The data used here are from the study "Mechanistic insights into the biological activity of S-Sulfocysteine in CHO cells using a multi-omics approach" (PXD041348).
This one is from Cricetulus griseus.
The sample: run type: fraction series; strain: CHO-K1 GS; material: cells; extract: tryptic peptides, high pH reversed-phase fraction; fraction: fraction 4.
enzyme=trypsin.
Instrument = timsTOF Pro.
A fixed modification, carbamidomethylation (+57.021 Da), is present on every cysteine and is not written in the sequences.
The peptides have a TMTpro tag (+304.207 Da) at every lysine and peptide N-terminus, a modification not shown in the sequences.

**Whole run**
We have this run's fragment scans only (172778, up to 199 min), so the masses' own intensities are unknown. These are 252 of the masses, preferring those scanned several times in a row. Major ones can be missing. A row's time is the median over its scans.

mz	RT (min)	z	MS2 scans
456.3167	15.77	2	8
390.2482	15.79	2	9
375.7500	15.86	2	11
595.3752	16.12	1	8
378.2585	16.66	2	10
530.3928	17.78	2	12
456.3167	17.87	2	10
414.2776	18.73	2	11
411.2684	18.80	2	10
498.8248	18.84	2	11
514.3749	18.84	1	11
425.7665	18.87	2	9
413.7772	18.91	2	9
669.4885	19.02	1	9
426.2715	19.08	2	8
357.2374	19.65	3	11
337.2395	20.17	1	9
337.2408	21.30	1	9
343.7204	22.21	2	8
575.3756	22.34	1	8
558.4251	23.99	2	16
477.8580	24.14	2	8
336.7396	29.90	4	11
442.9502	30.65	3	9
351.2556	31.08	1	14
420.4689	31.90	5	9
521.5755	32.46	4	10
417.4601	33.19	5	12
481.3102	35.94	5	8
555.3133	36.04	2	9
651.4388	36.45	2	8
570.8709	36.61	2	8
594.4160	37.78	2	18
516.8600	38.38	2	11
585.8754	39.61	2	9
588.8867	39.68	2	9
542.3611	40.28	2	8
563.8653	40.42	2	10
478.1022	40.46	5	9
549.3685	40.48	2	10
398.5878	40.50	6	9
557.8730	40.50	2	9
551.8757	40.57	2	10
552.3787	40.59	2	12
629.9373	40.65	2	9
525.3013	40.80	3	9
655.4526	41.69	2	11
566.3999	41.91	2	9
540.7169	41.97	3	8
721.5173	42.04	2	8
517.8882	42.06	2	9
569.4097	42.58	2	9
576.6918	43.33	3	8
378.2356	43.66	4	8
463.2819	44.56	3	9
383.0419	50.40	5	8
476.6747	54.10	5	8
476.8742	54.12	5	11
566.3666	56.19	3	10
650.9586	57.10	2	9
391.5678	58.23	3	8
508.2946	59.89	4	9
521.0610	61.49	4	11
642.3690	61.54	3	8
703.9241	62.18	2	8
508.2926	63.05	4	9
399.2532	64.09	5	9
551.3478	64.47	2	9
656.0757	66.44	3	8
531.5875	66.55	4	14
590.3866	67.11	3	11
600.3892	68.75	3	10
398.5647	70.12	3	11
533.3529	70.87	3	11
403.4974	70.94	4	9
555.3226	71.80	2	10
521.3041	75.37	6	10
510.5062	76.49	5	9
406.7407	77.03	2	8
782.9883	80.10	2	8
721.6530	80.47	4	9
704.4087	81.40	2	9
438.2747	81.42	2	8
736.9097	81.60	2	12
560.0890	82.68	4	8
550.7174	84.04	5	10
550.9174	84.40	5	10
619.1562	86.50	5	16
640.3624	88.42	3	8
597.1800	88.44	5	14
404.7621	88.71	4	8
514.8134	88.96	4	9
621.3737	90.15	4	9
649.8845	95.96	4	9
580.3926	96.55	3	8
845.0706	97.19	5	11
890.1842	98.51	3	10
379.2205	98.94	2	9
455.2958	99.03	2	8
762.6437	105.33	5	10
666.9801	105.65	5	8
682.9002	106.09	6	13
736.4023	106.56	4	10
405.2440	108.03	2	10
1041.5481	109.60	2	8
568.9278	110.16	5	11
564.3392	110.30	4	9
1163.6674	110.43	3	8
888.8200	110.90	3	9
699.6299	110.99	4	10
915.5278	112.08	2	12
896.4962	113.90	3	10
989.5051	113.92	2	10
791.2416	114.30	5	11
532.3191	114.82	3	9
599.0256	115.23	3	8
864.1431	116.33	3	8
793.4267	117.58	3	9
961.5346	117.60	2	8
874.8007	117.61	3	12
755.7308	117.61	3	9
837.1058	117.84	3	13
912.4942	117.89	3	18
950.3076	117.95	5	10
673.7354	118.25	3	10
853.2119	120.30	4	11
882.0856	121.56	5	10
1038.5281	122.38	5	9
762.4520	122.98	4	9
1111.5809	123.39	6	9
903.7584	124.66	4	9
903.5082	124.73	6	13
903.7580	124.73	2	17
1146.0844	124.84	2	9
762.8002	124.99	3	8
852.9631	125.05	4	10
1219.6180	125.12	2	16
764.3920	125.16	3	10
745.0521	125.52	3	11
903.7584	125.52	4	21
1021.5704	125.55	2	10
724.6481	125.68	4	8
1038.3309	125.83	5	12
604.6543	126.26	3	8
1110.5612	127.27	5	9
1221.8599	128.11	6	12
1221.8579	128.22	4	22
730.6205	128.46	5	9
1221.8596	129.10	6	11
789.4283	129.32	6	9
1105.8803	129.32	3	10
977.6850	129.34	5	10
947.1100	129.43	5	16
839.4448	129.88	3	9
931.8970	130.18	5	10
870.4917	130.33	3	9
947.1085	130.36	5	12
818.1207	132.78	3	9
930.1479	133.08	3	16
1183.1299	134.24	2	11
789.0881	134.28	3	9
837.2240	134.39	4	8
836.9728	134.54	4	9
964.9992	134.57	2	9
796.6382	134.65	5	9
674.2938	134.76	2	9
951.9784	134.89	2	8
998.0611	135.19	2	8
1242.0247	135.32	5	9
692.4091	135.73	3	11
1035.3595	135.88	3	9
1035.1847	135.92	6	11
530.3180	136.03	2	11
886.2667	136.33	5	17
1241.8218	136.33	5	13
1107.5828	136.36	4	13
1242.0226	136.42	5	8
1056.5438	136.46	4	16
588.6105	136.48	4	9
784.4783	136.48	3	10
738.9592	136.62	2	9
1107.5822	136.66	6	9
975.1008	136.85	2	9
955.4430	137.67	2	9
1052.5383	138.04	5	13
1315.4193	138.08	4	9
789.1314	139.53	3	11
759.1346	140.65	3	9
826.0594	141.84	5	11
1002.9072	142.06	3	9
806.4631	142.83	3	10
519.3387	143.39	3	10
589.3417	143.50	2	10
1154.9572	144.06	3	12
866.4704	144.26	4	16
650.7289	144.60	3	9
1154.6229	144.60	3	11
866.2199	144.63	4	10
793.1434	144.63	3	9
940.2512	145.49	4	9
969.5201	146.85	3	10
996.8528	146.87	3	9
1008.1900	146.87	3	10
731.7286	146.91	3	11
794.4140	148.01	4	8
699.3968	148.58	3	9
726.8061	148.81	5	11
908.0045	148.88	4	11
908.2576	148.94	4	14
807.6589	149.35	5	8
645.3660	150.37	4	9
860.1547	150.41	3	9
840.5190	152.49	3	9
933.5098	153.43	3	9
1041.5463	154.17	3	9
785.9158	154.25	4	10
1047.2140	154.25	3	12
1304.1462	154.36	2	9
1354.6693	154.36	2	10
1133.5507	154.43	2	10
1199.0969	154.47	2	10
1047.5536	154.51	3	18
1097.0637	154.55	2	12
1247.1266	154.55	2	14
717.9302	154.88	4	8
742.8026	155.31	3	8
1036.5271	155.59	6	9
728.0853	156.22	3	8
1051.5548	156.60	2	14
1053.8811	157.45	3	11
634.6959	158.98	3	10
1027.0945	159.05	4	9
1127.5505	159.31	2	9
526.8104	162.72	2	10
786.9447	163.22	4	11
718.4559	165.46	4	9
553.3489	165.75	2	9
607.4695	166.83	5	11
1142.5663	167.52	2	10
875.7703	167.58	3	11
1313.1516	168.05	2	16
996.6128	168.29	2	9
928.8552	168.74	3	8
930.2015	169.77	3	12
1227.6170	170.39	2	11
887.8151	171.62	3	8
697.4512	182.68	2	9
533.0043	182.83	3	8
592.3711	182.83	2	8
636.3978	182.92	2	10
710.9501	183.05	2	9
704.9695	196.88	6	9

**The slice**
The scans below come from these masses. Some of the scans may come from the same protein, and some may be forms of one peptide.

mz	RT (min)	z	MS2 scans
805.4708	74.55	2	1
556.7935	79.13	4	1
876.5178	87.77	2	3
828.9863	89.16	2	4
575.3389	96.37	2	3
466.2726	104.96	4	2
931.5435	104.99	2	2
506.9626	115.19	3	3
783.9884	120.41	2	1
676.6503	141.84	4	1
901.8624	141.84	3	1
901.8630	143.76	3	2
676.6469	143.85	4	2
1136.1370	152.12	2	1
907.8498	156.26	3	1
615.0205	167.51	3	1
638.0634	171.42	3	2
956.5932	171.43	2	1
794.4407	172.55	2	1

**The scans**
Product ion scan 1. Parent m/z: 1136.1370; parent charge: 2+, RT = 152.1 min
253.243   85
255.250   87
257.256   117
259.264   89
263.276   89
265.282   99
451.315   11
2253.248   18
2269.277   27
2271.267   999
Candidate peptides:
1) LALDMATNAACASLLK - 0.60
2) something else - 0.40
Annotated peaks: 451.315: y1+ | 2271.267: precursor+

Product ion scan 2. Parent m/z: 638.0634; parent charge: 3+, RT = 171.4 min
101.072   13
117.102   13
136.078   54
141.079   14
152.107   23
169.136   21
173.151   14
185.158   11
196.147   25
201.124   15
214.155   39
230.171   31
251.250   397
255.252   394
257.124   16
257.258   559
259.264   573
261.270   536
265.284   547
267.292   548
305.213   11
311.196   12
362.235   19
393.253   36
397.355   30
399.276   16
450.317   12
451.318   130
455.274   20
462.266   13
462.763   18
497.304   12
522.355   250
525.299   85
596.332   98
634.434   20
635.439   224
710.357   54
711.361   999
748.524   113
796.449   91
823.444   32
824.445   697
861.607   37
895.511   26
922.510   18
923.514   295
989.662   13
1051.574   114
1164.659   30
Candidate peptides:
1) GYADIVQLLLAK - 0.99
Annotated peaks: 451.318: y1+ | 522.355: y2+ | 635.439: y3+ | 748.524: y4+ | 861.607: y5+ | 989.662: y6+ | 362.235: b1+ | 525.299: b2+ | 596.332: b3+ | 711.361: b4+ | 824.445: b5+ | 923.514: b6+ | 1051.574: b7+ | 1164.659: b8+ | 497.304: a2+ | 796.449: a5+ | 101.072: Imm-Q | 305.213: intact tag

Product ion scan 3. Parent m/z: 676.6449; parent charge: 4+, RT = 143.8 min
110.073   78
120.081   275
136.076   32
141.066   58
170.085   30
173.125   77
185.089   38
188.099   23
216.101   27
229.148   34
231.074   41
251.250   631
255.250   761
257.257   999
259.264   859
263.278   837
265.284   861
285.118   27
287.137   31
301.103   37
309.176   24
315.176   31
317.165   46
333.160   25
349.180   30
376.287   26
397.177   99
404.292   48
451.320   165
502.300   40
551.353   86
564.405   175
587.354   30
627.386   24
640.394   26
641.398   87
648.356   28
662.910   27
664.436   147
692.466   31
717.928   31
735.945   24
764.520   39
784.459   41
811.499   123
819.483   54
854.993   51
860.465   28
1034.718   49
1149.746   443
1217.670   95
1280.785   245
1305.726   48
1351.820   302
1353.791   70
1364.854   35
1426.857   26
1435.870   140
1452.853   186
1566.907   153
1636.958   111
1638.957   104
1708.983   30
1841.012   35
Candidate peptides:
1) KLALDMATNAACASLLK - 0.99
Annotated peaks: 451.320: y1+ | 564.405: y2+ | 764.520: y4+ | 1034.718: b4+ | 1149.746: b5+ | 1280.785: b6+ | 1351.820: b7+ | 1452.853: b8+ | 1566.907: b9+ | 819.483: b10++ | 1708.983: b11+ | 854.993: b11++ | 1435.870: b8-NH3+ | 717.928: b8-H2O++

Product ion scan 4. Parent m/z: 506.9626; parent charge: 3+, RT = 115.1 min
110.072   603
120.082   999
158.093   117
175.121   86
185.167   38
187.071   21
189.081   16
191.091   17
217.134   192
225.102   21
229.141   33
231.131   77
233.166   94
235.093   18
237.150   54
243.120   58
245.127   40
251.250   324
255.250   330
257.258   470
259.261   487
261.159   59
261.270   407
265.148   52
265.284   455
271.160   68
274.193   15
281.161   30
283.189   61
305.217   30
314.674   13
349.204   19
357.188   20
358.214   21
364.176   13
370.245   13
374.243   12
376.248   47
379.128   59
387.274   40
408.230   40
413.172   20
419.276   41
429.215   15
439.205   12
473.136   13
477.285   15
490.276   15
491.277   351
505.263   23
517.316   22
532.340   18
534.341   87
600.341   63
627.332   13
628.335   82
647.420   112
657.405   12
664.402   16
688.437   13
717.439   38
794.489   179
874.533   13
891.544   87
Candidate peptides:
1) ADHPFLFVIR - 0.99
Annotated peaks: 175.121: y1+ | 387.274: y3+ | 534.341: y4+ | 647.420: y5+ | 794.489: y6+ | 891.544: y7+ | 376.248: b1+ | 491.277: b2+ | 628.335: b3+ | 314.674: b3++ | 158.093: y1-NH3+ | 370.245: y3-NH3+ | 517.316: y4-NH3+ | 874.533: y7-NH3+ | 600.341: a3+ | 217.134: internal-PF-CO | 233.166: internal-FL-CO | 245.127: internal-PF | 261.159: internal-FL | 358.214: internal-PFL | 408.230: internal-FLF | 110.072: Imm-H | 120.082: Imm-F

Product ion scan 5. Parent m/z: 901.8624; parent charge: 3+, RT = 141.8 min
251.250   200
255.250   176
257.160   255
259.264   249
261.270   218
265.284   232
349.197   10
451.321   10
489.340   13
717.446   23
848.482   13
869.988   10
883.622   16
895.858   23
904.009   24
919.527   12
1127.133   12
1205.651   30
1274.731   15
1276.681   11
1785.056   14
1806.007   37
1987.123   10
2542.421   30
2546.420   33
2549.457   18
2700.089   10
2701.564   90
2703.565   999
Candidate peptides:
1) LALDMATNAACASLLKK - 0.90
Annotated peaks: 451.321: y1+ | 883.622: y2+ | 1785.056: y11+ | 1987.123: y13+ | 489.340: b2+ | 717.446: b4+ | 848.482: b5+ | 919.527: b6+ | 1205.651: b9+ | 1276.681: b10+ | 1127.133: b16++ | 895.858: precursor-H2O+++ | 2703.565: precursor+

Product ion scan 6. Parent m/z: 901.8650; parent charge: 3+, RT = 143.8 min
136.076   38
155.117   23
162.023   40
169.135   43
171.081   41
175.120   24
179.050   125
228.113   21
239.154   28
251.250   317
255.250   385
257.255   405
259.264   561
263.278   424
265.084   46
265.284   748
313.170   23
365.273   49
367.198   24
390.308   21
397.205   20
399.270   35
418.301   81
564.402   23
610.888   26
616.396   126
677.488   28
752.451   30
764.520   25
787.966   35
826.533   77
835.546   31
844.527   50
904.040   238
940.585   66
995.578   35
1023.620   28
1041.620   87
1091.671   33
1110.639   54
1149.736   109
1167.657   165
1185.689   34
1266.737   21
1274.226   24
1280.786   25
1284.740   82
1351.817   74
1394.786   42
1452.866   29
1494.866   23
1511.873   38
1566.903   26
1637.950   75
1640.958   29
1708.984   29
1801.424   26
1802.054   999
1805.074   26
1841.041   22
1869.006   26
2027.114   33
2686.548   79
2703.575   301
The same neutral mass as scan 3, in a different charge state and at about the same time. Shared peaks include that scan's b5+, b6+, b7+, b8+, b9+, b11+, y2+ and y4+.
Candidate peptides:
1) KLALDMATNAACASLLK - 0.85
2) something else - 0.15
Annotated peaks: 564.402: y2+ | 677.488: y3+ | 764.520: y4+ | 835.546: y5+ | 995.578: y6+ | 1149.736: b5+ | 1280.786: b6+ | 1351.817: b7+ | 1452.866: b8+ | 1566.903: b9+ | 1637.950: b10+ | 1708.984: b11+ | 1869.006: b12+ | 2027.114: b14+ | 2703.575: precursor+

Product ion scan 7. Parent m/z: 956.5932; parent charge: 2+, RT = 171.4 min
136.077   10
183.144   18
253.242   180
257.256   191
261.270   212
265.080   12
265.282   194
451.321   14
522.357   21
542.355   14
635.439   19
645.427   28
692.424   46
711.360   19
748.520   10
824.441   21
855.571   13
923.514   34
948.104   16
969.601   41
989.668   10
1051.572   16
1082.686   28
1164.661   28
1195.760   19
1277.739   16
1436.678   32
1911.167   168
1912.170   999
Same neutral mass as scan 2, at another charge and at about the same time. Recurring here: that scan's b6+, b7+, b8+, y1+, y2+, y3+, y4+ and y6+.
Candidate peptides:
1) GYADIVQLLLAK - 0.90
Annotated peaks: 451.321: y1+ | 522.357: y2+ | 635.439: y3+ | 748.520: y4+ | 989.668: y6+ | 711.360: b4+ | 824.441: b5+ | 923.514: b6+ | 1051.572: b7+ | 1164.661: b8+ | 1277.739: b9+ | 1912.170: precursor+ | 136.077: Imm-Y

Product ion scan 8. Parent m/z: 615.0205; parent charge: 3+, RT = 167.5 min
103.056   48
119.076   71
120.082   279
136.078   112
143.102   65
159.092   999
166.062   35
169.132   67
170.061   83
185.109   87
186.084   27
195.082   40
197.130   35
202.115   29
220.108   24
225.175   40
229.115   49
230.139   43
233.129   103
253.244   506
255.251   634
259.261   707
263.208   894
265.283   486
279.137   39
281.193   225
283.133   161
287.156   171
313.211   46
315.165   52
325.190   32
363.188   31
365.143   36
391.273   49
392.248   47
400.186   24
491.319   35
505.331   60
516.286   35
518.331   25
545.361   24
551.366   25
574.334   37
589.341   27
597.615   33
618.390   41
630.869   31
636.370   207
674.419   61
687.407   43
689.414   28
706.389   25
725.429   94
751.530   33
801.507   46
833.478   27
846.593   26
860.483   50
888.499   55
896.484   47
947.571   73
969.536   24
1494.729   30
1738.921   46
Candidate peptides:
1) SLMPYFLLTQAVR - 0.90
Annotated peaks: 574.334: y5+ | 687.407: y6+ | 947.571: y8+ | 392.248: b1+ | 505.331: b2+ | 636.370: b3+ | 896.484: b5+ | 120.082: Imm-F | 136.078: Imm-Y

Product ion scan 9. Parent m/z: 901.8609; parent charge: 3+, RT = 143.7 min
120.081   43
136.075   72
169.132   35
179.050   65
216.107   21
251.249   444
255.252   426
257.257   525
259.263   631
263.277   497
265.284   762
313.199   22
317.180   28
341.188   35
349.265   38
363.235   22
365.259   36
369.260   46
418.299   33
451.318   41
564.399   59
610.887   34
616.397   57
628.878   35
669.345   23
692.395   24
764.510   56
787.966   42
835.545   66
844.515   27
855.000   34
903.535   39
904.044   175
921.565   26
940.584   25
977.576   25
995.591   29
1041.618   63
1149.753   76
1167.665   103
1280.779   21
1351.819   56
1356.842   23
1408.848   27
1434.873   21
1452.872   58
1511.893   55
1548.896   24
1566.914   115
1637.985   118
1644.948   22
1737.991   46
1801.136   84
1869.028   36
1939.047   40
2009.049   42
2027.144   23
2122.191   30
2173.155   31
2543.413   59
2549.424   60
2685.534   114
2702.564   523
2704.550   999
Same neutral mass as scan 3, at another charge and at about the same time. The peaks in common include scan 3's b6+, b7+, b8+, b9+, b11++, y1+, y2+ and y4+.
Candidate peptides:
1) KLALDMATNAACASLLK - 0.90
Annotated peaks: 451.318: y1+ | 564.399: y2+ | 764.510: y4+ | 835.545: y5+ | 995.591: y6+ | 369.260: b1++ | 1149.753: b5+ | 1280.779: b6+ | 1351.819: b7+ | 1452.872: b8+ | 1566.914: b9+ | 1637.985: b10+ | 855.000: b11++ | 1869.028: b12+ | 977.576: y6-H2O+ | 1434.873: b8-H2O+ | 1548.896: b9-H2O+ | 2009.049: b14-H2O+ | 2122.191: b15-H2O+

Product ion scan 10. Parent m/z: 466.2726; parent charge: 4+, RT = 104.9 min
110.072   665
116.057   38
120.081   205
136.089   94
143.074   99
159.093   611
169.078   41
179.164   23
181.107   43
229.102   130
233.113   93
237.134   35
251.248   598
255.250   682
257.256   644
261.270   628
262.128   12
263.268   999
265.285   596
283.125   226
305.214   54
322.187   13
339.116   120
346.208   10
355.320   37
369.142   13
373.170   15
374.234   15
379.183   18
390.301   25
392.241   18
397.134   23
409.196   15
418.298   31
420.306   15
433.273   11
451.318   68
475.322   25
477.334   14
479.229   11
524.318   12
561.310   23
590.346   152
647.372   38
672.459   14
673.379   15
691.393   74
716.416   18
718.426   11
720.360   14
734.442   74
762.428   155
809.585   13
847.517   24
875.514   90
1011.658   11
Candidate peptides:
1) LGDTALHAAAWK - 0.99
Annotated peaks: 451.318: y1+ | 418.298: b1+ | 475.322: b2+ | 590.346: b3+ | 691.393: b4+ | 762.428: b5+ | 875.514: b6+ | 346.208: y3-NH3++ | 673.379: b4-H2O+ | 390.301: a1+ | 847.517: a6+ | 322.187: internal-ALH | 110.072: Imm-H | 159.093: Imm-W | 305.214: intact tag

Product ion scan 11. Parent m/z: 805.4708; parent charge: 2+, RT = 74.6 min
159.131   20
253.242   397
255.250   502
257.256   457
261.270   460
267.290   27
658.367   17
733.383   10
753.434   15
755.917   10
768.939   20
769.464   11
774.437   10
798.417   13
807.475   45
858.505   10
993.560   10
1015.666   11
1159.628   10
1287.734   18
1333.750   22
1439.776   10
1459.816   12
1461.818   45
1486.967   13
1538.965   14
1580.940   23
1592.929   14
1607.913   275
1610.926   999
Candidate peptides: none found

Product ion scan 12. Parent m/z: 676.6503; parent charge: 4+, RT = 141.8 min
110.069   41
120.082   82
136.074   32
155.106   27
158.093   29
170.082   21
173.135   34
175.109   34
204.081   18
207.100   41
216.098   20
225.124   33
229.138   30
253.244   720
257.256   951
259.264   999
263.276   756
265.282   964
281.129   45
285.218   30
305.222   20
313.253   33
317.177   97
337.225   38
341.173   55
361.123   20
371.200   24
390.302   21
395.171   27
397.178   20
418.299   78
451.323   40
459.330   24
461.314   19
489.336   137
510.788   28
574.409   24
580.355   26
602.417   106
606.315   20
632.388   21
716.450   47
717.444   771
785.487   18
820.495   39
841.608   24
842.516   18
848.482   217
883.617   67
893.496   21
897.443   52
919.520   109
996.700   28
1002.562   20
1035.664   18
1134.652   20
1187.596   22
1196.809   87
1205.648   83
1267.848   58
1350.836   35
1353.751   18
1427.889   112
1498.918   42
Same neutral mass as scan 5, in a different charge state and at about the same time. Shared peaks include scan 5's b2+, b4+, b5+, b6+, b9+, y1+ and y2+.
Candidate peptides:
1) LALDMATNAACASLLKK - 0.99
Annotated peaks: 451.323: y1+ | 883.617: y2+ | 996.700: y3+ | 1196.809: y5+ | 1267.848: y6+ | 1427.889: y7+ | 1498.918: y8+ | 785.487: y9++ | 842.516: y10++ | 418.299: b1+ | 489.336: b2+ | 602.417: b3+ | 717.444: b4+ | 848.482: b5+ | 919.520: b6+ | 1205.648: b9+ | 1134.652: y16-H2O++ | 1002.562: b7-H2O+ | 390.302: a1+

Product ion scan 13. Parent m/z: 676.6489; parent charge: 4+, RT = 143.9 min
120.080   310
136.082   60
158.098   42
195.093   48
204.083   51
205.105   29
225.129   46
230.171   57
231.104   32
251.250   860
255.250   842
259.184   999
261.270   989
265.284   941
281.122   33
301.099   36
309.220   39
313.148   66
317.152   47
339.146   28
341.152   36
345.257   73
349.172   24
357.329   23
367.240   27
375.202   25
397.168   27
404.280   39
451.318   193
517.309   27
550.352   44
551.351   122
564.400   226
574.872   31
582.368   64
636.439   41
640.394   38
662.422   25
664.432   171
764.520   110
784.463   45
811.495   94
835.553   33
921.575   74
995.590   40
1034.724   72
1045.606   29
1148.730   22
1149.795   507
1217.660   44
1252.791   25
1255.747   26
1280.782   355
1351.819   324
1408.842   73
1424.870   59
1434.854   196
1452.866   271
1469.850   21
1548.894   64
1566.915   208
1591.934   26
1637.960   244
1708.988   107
The same neutral mass as scan 9, in a different charge state and at about the same time. Recurring here: scan 9's b8+, b9+, b10+, y1+, y2+, y4+, y5+ and y6+.
Candidate peptides:
1) KLALDMATNAACASLLK - 0.99
Annotated peaks: 451.318: y1+ | 564.400: y2+ | 764.520: y4+ | 835.553: y5+ | 995.590: y6+ | 1034.724: b4+ | 1280.782: b6+ | 1351.819: b7+ | 1452.866: b8+ | 1566.915: b9+ | 1637.960: b10+ | 1708.988: b11+ | 1434.854: b8-H2O+ | 1548.894: b9-H2O+ | 1252.791: a6+ | 1424.870: a8+

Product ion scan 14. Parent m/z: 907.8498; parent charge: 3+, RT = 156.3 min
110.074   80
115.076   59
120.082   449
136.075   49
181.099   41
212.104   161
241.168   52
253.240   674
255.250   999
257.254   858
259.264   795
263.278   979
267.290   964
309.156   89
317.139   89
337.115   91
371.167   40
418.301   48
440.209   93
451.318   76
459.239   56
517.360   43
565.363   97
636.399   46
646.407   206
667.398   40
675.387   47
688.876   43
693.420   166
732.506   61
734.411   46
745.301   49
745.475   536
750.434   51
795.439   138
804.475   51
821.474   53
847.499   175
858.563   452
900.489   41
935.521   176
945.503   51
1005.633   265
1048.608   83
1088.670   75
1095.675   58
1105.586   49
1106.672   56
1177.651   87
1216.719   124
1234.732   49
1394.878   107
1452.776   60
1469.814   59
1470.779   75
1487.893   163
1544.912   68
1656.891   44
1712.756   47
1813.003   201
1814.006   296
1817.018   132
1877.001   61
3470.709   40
Candidate peptides:
1) IVEVLFTQPNVELNQQNK - 0.99
Annotated peaks: 451.318: y1+ | 565.363: y2+ | 693.420: y3+ | 821.474: y4+ | 935.521: y5+ | 1048.608: y6+ | 1177.651: y7+ | 418.301: b1+ | 517.360: b2+ | 646.407: b3+ | 745.475: b4+ | 858.563: b5+ | 1005.633: b6+ | 1106.672: b7+ | 1234.732: b8+ | 1544.912: b11+ | 1469.814: y10-H2O+ | 1470.779: y10-NH3+ | 1088.670: b7-H2O+ | 1216.719: b8-H2O+ | 1656.891: b12-NH3+ | 371.167: internal-NQQ | 120.082: Imm-F

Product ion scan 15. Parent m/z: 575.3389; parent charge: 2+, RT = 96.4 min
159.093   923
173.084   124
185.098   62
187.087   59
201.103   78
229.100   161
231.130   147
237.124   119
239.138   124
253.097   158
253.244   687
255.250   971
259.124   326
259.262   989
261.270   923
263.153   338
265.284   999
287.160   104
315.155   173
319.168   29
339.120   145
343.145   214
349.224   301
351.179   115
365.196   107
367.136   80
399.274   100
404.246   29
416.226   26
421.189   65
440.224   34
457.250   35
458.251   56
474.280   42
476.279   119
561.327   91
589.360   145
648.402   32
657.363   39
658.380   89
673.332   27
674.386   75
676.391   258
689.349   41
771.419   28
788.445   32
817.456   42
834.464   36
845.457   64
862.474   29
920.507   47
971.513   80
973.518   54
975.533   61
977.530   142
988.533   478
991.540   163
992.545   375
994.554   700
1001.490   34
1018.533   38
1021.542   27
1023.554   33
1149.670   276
Candidate peptides:
1) GNLSWLR - 0.60
2) something else - 0.40
Annotated peaks: 474.280: y3+ | 674.386: y5+ | 788.445: y6+ | 476.279: b2+ | 589.360: b3+ | 676.391: b4+ | 862.474: b5+ | 457.250: y3-NH3+ | 657.363: y5-NH3+ | 771.419: y6-NH3+ | 658.380: b4-H2O+ | 845.457: b5-NH3+ | 1149.670: precursor+ | 159.093: Imm-W

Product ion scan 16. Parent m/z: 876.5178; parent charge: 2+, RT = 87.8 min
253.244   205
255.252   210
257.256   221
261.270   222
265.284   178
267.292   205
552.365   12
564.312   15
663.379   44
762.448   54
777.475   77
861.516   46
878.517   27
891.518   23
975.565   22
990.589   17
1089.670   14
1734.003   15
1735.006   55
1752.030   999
Candidate peptides:
1) CVVVVNPQTK - 0.90
Annotated peaks: 552.365: y2+ | 777.475: y4+ | 891.518: y5+ | 990.589: y6+ | 564.312: b2+ | 663.379: b3+ | 762.448: b4+ | 861.516: b5+ | 975.565: b6+ | 1752.030: precursor+

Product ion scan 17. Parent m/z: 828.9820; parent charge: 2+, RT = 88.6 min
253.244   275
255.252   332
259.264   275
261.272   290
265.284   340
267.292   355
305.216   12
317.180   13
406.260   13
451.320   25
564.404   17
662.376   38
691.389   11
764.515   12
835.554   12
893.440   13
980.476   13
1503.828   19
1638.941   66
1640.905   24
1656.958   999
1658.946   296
Compared with scan 3, the neutral mass is about 1046.60 Da lighter. The peaks in common include that scan's y1+, y2+ and y4+. Shifted by that mass: that scan's b8+ to 406.260 (b1+ here), b11+ to 662.376 (b4+ here).
Candidate peptides:
1) TNAACASLLK - 0.90
Annotated peaks: 451.320: y1+ | 564.404: y2+ | 764.515: y4+ | 835.554: y5+ | 406.260: b1+ | 662.376: b4+ | 893.440: b6+ | 980.476: b7+ | 1656.958: precursor+

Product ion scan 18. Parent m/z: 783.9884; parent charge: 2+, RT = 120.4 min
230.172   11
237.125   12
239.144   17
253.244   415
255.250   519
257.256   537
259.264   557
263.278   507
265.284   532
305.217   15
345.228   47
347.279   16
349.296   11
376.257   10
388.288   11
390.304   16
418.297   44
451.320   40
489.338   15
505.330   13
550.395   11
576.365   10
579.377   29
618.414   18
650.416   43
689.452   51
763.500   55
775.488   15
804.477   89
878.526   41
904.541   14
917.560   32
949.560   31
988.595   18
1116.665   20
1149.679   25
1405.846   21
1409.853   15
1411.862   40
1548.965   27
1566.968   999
Candidate peptides:
1) ISLADIAQK - 0.90
Annotated peaks: 451.320: y1+ | 579.377: y2+ | 650.416: y3+ | 763.500: y4+ | 878.526: y5+ | 949.560: y6+ | 1149.679: y8+ | 418.297: b1+ | 505.330: b2+ | 618.414: b3+ | 689.452: b4+ | 804.477: b5+ | 917.560: b6+ | 988.595: b7+ | 1116.665: b8+ | 390.304: a1+ | 1566.968: precursor+

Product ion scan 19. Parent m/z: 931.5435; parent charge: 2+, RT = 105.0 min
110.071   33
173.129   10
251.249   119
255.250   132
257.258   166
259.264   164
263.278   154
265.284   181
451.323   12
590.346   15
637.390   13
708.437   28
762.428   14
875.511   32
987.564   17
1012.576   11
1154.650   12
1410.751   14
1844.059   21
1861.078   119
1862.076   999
The same neutral mass as scan 10, at another charge and at about the same time. Recurring here: scan 10's b3+, b5+, b6+ and y1+.
Candidate peptides:
1) LGDTALHAAAWK - 0.90
Annotated peaks: 451.323: y1+ | 637.390: y2+ | 708.437: y3+ | 987.564: y6+ | 590.346: b3+ | 762.428: b5+ | 875.511: b6+ | 1012.576: b7+ | 1154.650: b9+ | 1862.076: precursor+ | 110.071: Imm-H

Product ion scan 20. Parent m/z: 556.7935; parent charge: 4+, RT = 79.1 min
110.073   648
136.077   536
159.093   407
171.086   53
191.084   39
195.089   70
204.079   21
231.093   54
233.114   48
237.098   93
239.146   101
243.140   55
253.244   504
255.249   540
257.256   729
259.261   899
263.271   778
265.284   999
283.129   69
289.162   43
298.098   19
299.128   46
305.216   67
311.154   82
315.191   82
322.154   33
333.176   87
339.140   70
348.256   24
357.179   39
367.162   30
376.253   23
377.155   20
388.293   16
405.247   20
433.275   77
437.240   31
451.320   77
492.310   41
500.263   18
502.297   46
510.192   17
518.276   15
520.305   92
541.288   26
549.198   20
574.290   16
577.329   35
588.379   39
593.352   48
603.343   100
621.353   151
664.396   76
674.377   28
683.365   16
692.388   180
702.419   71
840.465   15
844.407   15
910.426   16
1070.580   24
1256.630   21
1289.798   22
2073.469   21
Candidate peptides:
1) AGSTALYWACHGGHK - 0.99
Annotated peaks: 451.320: y1+ | 588.379: y2+ | 702.419: y4+ | 500.263: y6++ | 1256.630: y8+ | 376.253: b1+ | 433.275: b2+ | 520.305: b3+ | 621.353: b4+ | 692.388: b5+ | 502.297: b3-H2O+ | 603.343: b4-H2O+ | 674.377: b5-H2O+ | 348.256: a1+ | 492.310: a3+ | 664.396: a5+ | 110.073: Imm-H | 136.077: Imm-Y | 159.093: Imm-W | 305.216: intact tag

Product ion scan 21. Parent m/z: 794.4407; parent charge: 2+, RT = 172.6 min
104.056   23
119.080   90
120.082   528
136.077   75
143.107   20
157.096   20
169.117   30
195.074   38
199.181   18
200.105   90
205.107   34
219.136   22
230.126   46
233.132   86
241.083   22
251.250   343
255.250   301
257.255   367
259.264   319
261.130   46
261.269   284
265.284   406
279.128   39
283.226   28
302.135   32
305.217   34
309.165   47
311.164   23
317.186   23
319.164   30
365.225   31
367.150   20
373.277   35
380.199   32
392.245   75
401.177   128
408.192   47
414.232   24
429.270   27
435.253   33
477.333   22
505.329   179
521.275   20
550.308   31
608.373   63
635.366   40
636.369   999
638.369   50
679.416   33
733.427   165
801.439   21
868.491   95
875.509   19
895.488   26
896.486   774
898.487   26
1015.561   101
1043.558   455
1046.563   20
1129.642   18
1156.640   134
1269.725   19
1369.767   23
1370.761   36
Against scan 8, the neutral mass is about 255.17 Da lighter. Recurring here: that scan's b1+, b2+, b3+ and b5+. Shifted by that mass: that scan's y5+ to 319.164 (y3+ here).
Candidate peptides:
1) SLMPYFLLTQA - 0.99
Annotated peaks: 319.164: y3+ | 392.245: b1+ | 505.329: b2+ | 636.369: b3+ | 733.427: b4+ | 896.486: b5+ | 1043.558: b6+ | 1156.640: b7+ | 1269.725: b8+ | 1370.761: b9+ | 200.105: y2-H2O+ | 302.135: y3-NH3+ | 414.232: y4-H2O+ | 477.333: a2+ | 608.373: a3+ | 868.491: a5+ | 1015.561: a6+ | 408.192: internal-PYF | 521.275: internal-PYFL | 120.082: Imm-F | 136.077: Imm-Y | 305.217: intact tag

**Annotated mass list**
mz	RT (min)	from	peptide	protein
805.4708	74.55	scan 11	unknown	-
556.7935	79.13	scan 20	AGSTALYWACHGGHK	Ostf1
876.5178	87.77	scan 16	CVVVVNPQTK	Heterogeneous nuclear ribonucleoprotein A0 (A0A8C2LJU2)
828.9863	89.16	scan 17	TNAACASLLK	Ostf1
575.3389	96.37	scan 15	GNLSWLR (uncertain)	Ostf1, if the peptide is right
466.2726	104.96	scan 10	LGDTALHAAAWK	Ostf1
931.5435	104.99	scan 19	LGDTALHAAAWK	Ostf1
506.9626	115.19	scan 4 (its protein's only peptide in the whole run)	ADHPFLFVIR	Serpinb7 (rests on one peptide)
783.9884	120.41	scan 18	ISLADIAQK	26S proteasome non-ATPase regulatory subunit 3 (A0A9J7G9V4)
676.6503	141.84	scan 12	LALDMATNAACASLLKK	Ostf1
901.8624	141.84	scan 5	LALDMATNAACASLLKK	Ostf1
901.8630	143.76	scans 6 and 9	KLALDMATNAACASLLK	Ostf1
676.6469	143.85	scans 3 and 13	KLALDMATNAACASLLK	Ostf1
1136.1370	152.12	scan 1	LALDMATNAACASLLK (uncertain)	Ostf1, if the peptide is right
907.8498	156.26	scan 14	IVEVLFTQPNVELNQQNK	Ostf1
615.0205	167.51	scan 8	SLMPYFLLTQAVR	26S proteasome non-ATPase regulatory subunit 3 (A0A9J7G9V4)
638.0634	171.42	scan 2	GYADIVQLLLAK	Ostf1
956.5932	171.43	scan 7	GYADIVQLLLAK	Ostf1
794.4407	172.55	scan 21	SLMPYFLLTQA	26S proteasome non-ATPase regulatory subunit 3 (A0A9J7G9V4)

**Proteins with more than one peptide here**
- Scans 2, 3, 5, 6, 7, 9, 10, 12, 13, 14, 17, 19 and 20: 7 peptides of Osteoclast-stimulating factor 1 (Ostf1, G3ICW1). These scans cover residues 105-119, 121-162 and 174-191 of its 214 residues. Scans 1 and 15 may belong here too.
- Scans 8, 18 and 21: 3 peptides of 26S proteasome non-ATPase regulatory subunit 3 (LOC100759692, A0A9J7G9V4). These scans cover residues 353-365 and 414-422 of its 531 residues.